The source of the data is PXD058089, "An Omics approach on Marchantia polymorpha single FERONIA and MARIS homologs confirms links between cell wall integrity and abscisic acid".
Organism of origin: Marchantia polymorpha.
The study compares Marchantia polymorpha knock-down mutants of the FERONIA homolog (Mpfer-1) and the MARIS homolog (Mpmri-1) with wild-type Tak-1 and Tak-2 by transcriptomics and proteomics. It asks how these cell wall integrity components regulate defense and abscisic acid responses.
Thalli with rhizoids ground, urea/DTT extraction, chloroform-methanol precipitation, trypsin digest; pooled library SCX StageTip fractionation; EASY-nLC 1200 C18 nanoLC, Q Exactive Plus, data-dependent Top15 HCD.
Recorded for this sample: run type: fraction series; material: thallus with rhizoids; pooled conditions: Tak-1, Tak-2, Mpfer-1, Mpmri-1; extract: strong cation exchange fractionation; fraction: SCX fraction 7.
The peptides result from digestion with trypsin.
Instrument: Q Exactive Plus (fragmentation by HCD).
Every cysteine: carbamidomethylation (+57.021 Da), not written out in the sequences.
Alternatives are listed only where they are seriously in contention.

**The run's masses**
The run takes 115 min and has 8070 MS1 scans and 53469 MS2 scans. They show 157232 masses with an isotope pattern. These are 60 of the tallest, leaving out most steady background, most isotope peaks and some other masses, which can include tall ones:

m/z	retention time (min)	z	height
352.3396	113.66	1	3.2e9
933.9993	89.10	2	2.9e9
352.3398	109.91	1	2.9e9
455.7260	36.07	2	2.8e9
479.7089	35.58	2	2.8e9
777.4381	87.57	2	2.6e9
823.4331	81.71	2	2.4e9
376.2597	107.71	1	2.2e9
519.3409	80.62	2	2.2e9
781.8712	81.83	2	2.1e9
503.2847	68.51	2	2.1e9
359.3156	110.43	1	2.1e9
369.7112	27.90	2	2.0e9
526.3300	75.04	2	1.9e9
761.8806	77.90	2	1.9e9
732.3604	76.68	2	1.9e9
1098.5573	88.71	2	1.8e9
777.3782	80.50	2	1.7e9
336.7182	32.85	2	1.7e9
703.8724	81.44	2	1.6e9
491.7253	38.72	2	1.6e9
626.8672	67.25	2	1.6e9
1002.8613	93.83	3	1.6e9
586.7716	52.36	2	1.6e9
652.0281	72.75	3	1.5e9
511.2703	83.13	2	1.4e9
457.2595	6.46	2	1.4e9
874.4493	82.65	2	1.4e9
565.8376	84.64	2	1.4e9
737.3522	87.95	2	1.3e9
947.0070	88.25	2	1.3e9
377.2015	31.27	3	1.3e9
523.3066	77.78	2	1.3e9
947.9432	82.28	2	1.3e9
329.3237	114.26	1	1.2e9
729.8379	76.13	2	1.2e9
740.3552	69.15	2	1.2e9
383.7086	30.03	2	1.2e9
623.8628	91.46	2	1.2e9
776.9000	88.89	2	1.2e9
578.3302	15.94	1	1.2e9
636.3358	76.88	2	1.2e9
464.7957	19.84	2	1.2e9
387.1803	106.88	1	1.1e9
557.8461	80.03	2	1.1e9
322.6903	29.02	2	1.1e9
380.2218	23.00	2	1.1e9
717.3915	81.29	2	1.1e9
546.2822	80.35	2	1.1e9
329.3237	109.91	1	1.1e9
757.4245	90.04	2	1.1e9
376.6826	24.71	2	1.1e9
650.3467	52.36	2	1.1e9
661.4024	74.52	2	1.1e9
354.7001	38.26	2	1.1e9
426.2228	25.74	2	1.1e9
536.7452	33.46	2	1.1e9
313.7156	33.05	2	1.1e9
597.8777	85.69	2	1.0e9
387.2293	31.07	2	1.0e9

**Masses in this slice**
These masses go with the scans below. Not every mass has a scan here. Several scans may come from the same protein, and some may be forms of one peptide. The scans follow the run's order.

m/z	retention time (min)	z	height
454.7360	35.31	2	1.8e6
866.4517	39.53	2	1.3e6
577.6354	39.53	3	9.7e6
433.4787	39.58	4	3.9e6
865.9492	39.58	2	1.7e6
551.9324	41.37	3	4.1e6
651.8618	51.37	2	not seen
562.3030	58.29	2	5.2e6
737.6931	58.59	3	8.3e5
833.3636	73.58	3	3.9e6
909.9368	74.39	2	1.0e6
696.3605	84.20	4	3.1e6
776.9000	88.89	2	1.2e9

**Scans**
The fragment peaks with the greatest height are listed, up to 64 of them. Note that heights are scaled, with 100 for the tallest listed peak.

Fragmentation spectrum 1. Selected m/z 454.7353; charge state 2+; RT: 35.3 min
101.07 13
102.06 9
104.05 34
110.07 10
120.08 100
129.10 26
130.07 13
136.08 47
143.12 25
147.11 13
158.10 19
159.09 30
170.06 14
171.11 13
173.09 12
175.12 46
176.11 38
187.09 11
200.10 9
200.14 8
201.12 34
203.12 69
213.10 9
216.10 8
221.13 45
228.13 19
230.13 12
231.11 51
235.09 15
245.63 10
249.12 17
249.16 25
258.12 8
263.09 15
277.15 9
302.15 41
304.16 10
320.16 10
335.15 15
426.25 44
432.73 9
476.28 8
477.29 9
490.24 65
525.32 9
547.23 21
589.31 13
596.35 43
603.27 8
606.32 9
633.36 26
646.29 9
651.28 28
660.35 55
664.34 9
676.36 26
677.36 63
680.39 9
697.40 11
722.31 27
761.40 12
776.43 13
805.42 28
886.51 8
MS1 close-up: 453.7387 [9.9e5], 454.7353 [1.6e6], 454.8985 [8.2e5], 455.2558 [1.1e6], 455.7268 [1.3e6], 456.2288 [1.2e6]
ID: FTAVPM(ox)AR, probability 0.99
Assigned peaks: [(175.12, "y1"), (490.24, "y4"), (245.63, "y4++"), (589.31, "y5"), (660.35, "y6"), (761.40, "y7"), (249.12, "b2"), (320.16, "b3"), (426.25, "y4-CH4SO"), (525.32, "y5-CH4SO"), (596.35, "y6-CH4SO"), (697.40, "y7-CH4SO"), (231.11, "b2-H2O"), (302.15, "b3-H2O"), (221.13, "a2"), (104.05, "imm(M)"), (120.08, "imm(F)")]

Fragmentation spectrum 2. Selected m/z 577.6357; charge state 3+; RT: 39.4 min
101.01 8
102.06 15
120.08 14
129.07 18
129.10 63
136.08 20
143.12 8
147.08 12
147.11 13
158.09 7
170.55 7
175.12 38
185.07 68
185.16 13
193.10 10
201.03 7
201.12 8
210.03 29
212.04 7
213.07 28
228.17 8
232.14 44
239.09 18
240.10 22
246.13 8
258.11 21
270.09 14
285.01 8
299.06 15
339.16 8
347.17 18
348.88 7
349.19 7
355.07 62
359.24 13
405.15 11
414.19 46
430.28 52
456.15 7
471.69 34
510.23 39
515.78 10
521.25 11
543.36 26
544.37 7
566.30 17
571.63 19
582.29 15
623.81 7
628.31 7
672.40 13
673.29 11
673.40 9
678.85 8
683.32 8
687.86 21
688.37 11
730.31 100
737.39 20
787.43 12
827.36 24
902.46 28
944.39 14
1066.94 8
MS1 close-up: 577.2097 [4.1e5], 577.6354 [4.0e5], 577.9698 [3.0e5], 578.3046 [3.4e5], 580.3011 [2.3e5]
ID: EQVKDTKDDEIAALR, probability 0.99
Assigned peaks: [(175.12, "y1"), (359.24, "y3"), (430.28, "y4"), (543.36, "y5"), (672.40, "y6"), (787.43, "y7"), (902.46, "y8"), (515.78, "y9++"), (566.30, "y10++"), (623.81, "y11++"), (687.86, "y12++"), (737.39, "y13++"), (258.11, "b2"), (158.09, "y1-NH3"), (678.85, "y12-H2O++"), (240.10, "b2-H2O"), (339.16, "b3-H2O"), (582.29, "b5-H2O"), (521.25, "b9-H2O++"), (102.06, "a1"), (571.63, "precursor-H2O+++")]

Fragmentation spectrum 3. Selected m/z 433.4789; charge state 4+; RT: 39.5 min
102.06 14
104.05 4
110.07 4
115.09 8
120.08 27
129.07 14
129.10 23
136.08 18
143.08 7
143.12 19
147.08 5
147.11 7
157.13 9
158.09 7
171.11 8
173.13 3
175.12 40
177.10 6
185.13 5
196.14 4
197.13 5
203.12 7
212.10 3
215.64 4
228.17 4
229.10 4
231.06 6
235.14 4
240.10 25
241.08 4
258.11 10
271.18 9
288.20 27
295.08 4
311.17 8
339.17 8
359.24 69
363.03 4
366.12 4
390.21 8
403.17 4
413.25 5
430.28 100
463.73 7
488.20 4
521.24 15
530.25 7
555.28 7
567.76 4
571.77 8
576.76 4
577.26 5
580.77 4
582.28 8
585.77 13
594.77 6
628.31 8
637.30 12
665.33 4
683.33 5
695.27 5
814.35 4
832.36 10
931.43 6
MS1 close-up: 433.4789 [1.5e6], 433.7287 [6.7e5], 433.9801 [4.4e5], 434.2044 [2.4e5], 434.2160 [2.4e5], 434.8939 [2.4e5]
Same neutral mass as scan 2, at another charge and at about the same time. The peaks in common include scan 2's b2, y1, y3 and y4.
ID: EQVKDTKDDEIAALR, probability 0.99
Assigned peaks: [(175.12, "y1"), (288.20, "y2"), (359.24, "y3"), (430.28, "y4"), (215.64, "y4++"), (258.11, "b2"), (530.25, "b9++"), (594.77, "b10++"), (158.09, "y1-NH3"), (271.18, "y2-NH3"), (413.25, "y4-NH3"), (240.10, "b2-H2O"), (241.08, "b2-NH3"), (339.17, "b3-H2O"), (582.28, "b5-H2O"), (683.33, "b6-H2O"), (463.73, "b8-H2O++"), (521.24, "b9-H2O++"), (585.77, "b10-H2O++"), (102.06, "a1"), (115.09, "internal AA-CO"), (143.08, "internal AA"), (157.13, "internal IA-CO"), (185.13, "internal IA"), (228.17, "internal VK"), (231.06, "internal DD"), (488.20, "internal KDDE")]

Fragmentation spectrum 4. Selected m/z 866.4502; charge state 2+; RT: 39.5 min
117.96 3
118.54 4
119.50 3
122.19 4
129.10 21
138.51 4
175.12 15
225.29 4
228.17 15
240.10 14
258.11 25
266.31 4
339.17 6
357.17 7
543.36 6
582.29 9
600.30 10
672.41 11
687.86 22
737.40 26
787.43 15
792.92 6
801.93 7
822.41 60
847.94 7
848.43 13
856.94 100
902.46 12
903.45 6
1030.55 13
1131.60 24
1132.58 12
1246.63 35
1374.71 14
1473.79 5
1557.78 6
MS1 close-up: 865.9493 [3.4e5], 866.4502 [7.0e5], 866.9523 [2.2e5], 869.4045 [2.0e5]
ID: EQVKDTKDDEIAALR as its M+1 isotope, probability 0.99
Assigned peaks: [(175.12, "y1"), (543.36, "y5"), (672.41, "y6"), (787.43, "y7"), (902.46, "y8"), (1030.55, "y9"), (1131.60, "y10"), (1246.63, "y11"), (1374.71, "y12"), (687.86, "y12++"), (1473.79, "y13"), (737.40, "y13++"), (258.11, "b2"), (357.17, "b3"), (600.30, "b5"), (792.92, "y14-NH3++"), (240.10, "b2-H2O"), (339.17, "b3-H2O"), (582.29, "b5-H2O"), (856.94, "precursor-H2O++"), (228.17, "internal VK")]

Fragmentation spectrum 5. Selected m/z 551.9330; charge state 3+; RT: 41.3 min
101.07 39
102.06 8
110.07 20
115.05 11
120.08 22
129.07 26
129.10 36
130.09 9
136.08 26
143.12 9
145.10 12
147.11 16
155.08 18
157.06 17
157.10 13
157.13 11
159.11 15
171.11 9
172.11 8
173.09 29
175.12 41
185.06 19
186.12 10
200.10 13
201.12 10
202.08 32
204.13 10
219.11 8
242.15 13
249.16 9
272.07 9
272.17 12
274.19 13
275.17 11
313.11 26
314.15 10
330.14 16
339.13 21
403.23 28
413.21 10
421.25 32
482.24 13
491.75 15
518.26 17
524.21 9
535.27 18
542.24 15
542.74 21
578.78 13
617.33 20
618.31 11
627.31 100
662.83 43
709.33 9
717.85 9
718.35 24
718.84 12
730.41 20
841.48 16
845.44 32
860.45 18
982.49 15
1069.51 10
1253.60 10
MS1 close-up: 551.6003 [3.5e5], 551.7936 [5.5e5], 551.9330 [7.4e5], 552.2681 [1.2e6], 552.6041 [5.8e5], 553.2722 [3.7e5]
ID: SNQAPSSHDIVDVER, probability 0.99
Assigned peaks: [(175.12, "y1"), (403.23, "y3"), (518.26, "y4"), (617.33, "y5"), (730.41, "y6"), (845.44, "y7"), (982.49, "y8"), (491.75, "y8++"), (1069.51, "y9"), (535.27, "y9++"), (578.78, "y10++"), (1253.60, "y11"), (627.31, "y11++"), (662.83, "y12++"), (202.08, "b2"), (330.14, "b3"), (618.31, "y11-H2O++"), (717.85, "y13-H2O++"), (718.35, "y13-NH3++"), (185.06, "b2-NH3"), (313.11, "b3-NH3"), (172.11, "internal QA-CO"), (200.10, "internal QA"), (314.15, "internal NQA"), (524.21, "internal PSSHD"), (101.07, "imm(Q)"), (102.06, "imm(E)"), (110.07, "imm(H)")]

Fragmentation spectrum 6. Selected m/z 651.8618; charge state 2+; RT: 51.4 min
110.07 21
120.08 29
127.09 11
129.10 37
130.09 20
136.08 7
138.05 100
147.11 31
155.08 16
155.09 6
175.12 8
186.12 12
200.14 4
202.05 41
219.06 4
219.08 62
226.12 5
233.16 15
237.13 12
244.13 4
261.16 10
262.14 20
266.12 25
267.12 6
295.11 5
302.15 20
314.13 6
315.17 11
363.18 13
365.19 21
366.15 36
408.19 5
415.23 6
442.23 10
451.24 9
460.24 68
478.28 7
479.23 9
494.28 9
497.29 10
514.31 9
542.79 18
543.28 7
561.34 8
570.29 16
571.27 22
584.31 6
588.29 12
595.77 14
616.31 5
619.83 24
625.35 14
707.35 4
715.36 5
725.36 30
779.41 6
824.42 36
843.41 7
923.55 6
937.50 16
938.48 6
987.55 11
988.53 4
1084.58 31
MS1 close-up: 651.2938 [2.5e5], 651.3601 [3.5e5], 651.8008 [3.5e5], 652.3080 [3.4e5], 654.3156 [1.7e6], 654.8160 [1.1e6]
ID: not identified

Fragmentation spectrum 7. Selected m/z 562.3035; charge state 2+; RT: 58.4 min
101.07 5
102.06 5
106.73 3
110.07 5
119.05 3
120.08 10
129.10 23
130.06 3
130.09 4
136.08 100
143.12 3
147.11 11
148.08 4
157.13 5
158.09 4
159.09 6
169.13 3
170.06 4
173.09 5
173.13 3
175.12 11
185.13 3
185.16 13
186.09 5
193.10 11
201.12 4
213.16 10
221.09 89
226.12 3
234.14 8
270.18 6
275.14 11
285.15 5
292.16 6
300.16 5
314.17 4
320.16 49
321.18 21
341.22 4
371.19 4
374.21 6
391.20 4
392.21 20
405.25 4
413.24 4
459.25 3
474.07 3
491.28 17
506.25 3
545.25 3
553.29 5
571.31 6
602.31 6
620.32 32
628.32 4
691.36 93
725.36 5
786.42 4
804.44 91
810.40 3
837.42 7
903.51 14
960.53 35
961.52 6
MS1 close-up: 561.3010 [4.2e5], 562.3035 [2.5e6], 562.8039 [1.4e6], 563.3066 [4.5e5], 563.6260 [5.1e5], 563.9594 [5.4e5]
ID: YGVLAEVASSK, probability 0.99
Assigned peaks: [(147.11, "y1"), (234.14, "y2"), (321.18, "y3"), (392.21, "y4"), (491.28, "y5"), (620.32, "y6"), (691.36, "y7"), (804.44, "y8"), (903.51, "y9"), (960.53, "y10"), (221.09, "b2"), (320.16, "b3"), (129.10, "y1-H2O"), (130.09, "y1-NH3"), (602.31, "y6-H2O"), (193.10, "a2"), (292.16, "a3"), (553.29, "precursor-H2O++"), (157.13, "internal LA-CO"), (185.13, "internal LA"), (185.16, "internal VL-CO"), (213.16, "internal VL"), (270.18, "internal GVL"), (300.16, "internal AEV"), (314.17, "internal LAE"), (341.22, "internal GVLA"), (371.19, "internal AEVA"), (413.24, "internal VLAE"), (102.06, "imm(E)"), (136.08, "imm(Y)")]

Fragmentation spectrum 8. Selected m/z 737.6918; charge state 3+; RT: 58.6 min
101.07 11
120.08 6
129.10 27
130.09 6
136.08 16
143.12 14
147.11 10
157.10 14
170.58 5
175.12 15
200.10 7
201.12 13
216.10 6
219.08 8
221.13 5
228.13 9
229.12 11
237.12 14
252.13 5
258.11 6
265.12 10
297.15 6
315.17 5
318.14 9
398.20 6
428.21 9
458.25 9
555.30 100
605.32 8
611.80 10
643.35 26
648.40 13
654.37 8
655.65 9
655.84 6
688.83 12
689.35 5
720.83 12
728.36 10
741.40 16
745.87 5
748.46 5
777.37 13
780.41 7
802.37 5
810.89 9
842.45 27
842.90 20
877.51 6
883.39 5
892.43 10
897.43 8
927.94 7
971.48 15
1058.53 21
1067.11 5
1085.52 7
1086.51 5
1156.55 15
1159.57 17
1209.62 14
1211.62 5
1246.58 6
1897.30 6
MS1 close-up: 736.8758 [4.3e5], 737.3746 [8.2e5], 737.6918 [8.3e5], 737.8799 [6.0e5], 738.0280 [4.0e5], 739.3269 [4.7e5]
ID: VEQAVMLAM(ox)AENQHPNGTVR, probability 0.99
Assigned peaks: [(175.12, "y1"), (643.35, "y6"), (780.41, "y7"), (611.80, "y11++"), (720.83, "y13++"), (777.37, "y14++"), (842.90, "y15++"), (892.43, "y16++"), (927.94, "y17++"), (229.12, "b2"), (428.21, "b4"), (842.45, "b8"), (688.83, "y13-CH4SO++"), (971.48, "b9-H2O"), (201.12, "a2"), (101.07, "imm(Q)")]
Likely co-fragmented peptide: VGASTSETSVPPWR, 2+, precursor 737.37. Ions: b2 157.10, b3 228.13, b4 315.17, y3 458.25, y4 555.30, y5 654.37, y6 741.40, y10 1159.57

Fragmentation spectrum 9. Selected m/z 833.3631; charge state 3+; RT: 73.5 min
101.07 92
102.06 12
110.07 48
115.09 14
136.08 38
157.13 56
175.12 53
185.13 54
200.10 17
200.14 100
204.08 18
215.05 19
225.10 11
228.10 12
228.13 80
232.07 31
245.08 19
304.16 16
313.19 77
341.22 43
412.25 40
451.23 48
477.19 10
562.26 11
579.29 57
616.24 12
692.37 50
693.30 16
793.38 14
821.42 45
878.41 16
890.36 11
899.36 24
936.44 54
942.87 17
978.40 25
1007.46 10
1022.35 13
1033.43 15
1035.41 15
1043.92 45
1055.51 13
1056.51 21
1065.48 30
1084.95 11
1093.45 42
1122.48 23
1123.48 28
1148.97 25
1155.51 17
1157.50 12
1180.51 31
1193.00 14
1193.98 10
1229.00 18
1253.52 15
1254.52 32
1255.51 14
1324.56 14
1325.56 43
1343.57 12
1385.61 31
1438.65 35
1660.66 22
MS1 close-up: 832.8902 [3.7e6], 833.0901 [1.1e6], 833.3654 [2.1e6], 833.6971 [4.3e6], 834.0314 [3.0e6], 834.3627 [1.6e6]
ID: LAQVMASHSDDYDEDELQFER, probability 0.99
Assigned peaks: [(175.12, "y1"), (304.16, "y2"), (451.23, "y3"), (579.29, "y4"), (692.37, "y5"), (821.42, "y6"), (936.44, "y7"), (1065.48, "y8"), (1180.51, "y9"), (1343.57, "y10"), (1660.66, "y13"), (899.36, "y14++"), (942.87, "y15++"), (978.40, "y16++"), (1043.92, "y17++"), (1093.45, "y18++"), (1193.00, "y20++"), (185.13, "b2"), (313.19, "b3"), (412.25, "b4"), (1155.51, "b11"), (562.26, "y4-NH3"), (1325.56, "y10-H2O"), (890.36, "y14-H2O++"), (1035.41, "y17-NH3++"), (1148.97, "y19-NH3++"), (157.13, "a2"), (200.10, "internal AQ"), (200.14, "internal QV-CO"), (225.10, "internal SH"), (228.13, "internal QV"), (245.08, "internal DE"), (101.07, "imm(Q)"), (102.06, "imm(E)"), (110.07, "imm(H)"), (136.08, "imm(Y)")]

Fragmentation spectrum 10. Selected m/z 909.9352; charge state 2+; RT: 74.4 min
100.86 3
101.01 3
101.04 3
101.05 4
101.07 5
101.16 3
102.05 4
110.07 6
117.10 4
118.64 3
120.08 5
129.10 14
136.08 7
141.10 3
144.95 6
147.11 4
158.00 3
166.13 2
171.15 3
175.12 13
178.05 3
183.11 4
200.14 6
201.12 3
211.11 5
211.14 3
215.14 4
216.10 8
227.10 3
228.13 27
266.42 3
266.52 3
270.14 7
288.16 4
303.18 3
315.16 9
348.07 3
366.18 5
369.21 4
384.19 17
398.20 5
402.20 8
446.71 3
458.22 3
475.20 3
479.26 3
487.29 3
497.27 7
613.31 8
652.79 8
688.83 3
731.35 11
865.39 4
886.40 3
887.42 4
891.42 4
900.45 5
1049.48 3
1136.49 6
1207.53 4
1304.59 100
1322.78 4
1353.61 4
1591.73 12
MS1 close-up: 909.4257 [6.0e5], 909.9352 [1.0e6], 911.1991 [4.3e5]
ID: VQSSIPASYSADYFQR, probability 0.99
Assigned peaks: [(175.12, "y1"), (303.18, "y2"), (613.31, "y4"), (886.40, "y7"), (1136.49, "y9"), (1207.53, "y10"), (1304.59, "y11"), (652.79, "y11++"), (1591.73, "y14"), (228.13, "b2"), (315.16, "b3"), (402.20, "b4"), (211.11, "b2-NH3"), (384.19, "b4-H2O"), (497.27, "b5-H2O"), (200.14, "a2"), (183.11, "internal SI-H2O"), (201.12, "internal SI"), (211.14, "internal IP"), (216.10, "internal QS"), (270.14, "internal SSI-H2O"), (288.16, "internal SSI"), (369.21, "internal SIPA"), (101.07, "imm(Q)"), (120.08, "imm(F)"), (136.08, "imm(Y)")]

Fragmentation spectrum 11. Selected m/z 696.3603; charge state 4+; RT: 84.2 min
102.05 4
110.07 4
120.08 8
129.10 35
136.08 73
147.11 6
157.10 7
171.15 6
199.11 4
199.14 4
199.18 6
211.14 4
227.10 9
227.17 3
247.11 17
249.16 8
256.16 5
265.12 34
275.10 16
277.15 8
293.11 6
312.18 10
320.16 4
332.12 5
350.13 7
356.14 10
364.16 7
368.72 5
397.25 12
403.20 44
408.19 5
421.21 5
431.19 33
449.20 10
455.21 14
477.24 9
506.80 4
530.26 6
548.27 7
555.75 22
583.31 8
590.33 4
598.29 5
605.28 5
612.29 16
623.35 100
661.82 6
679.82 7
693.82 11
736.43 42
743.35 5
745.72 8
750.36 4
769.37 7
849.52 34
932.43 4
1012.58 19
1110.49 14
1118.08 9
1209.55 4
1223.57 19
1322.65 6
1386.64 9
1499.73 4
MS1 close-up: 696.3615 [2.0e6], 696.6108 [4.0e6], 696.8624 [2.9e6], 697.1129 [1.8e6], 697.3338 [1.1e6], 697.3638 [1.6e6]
ID: EYGVVPEEVKPAEDDLYIIPEHLK, probability 0.90
Assigned peaks: [(147.11, "y1"), (397.25, "y3"), (623.35, "y5"), (312.18, "y5++"), (736.43, "y6"), (368.72, "y6++"), (849.52, "y7"), (1012.58, "y8"), (506.80, "y8++"), (1118.08, "y19++"), (745.72, "y19+++"), (293.11, "b2"), (350.13, "b3"), (449.20, "b4"), (548.27, "b5"), (129.10, "y1-H2O"), (275.10, "b2-H2O"), (332.12, "b3-H2O"), (431.19, "b4-H2O"), (530.26, "b5-H2O"), (102.05, "a1"), (265.12, "a2"), (421.21, "a4"), (157.10, "internal GV"), (171.15, "internal VV-CO"), (199.11, "internal PE-CO"), (199.14, "internal VV"), (199.18, "internal II-CO"), (211.14, "internal IP"), (227.10, "internal PE"), (227.17, "internal II"), (249.16, "internal LY-CO"), (256.16, "internal GVV"), (277.15, "internal LY"), (320.16, "internal YGV"), (356.14, "internal PEE"), (364.16, "internal PEH"), (455.21, "internal VPEE"), (477.24, "internal IPEH"), (583.31, "internal PEEVK"), (110.07, "imm(H)"), (136.08, "imm(Y)")]

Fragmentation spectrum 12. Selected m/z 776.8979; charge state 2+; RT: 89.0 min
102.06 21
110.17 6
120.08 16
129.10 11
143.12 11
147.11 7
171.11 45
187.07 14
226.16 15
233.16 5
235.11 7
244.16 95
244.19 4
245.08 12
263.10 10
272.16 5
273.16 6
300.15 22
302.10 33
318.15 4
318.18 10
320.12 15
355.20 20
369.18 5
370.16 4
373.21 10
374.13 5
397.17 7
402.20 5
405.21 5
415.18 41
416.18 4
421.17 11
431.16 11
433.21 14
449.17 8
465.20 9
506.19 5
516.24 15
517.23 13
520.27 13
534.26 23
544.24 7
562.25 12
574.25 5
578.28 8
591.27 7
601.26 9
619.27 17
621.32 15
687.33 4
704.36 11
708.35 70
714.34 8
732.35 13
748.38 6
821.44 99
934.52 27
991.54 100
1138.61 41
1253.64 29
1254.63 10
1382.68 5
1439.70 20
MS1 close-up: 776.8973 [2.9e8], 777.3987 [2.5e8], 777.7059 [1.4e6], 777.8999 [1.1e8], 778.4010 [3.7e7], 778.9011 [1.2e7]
ID: no confident match

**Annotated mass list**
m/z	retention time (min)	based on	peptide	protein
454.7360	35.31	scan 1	FTAVPM(ox)AR	Coiled-coil domain-containing protein SCD2 (A0A176WS73)
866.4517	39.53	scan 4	EQVKDTKDDEIAALR as its M+1 isotope	Coiled-coil domain-containing protein SCD2 (A0A176WS73)
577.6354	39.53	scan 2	EQVKDTKDDEIAALR	Coiled-coil domain-containing protein SCD2 (A0A176WS73)
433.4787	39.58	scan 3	EQVKDTKDDEIAALR	Coiled-coil domain-containing protein SCD2 (A0A176WS73)
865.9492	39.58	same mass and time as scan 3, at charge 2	EQVKDTKDDEIAALR	Coiled-coil domain-containing protein SCD2 (A0A176WS73)
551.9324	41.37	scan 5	SNQAPSSHDIVDVER	Coiled-coil domain-containing protein SCD2 (A0A176WS73)
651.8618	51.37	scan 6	unknown	-
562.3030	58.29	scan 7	YGVLAEVASSK	Coiled-coil domain-containing protein SCD2 (A0A176WS73)
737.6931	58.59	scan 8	VEQAVMLAM(ox)AENQHPNGTVR	Coiled-coil domain-containing protein SCD2 (A0A176WS73)
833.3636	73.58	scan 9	LAQVMASHSDDYDEDELQFER	Coiled-coil domain-containing protein SCD2 (A0A176WS73)
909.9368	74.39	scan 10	VQSSIPASYSADYFQR	Hepatocellular carcinoma-associated antigen 59 domain-containing protein (A0A176WD31)
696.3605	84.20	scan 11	EYGVVPEEVKPAEDDLYIIPEHLK	Hepatocellular carcinoma-associated antigen 59 domain-containing protein (A0A176WD31)
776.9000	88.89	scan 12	unknown	-

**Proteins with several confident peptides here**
- Scans 1, 2, 3, 4, 5, 7, 8 and 9: 6 peptides of Coiled-coil domain-containing protein SCD2 (AXG93_464s1070, A0A176WS73). These scans cover residues 58-78, 124-131, 278-292, 353-363, 430-449 and 495-509 of its 571 residues.
- Scans 10 and 11: 2 peptides of Hepatocellular carcinoma-associated antigen 59 domain-containing protein (AXG93_2508s1010, A0A176WD31). These scans cover residues 112-135 and 188-203 of its 275 residues.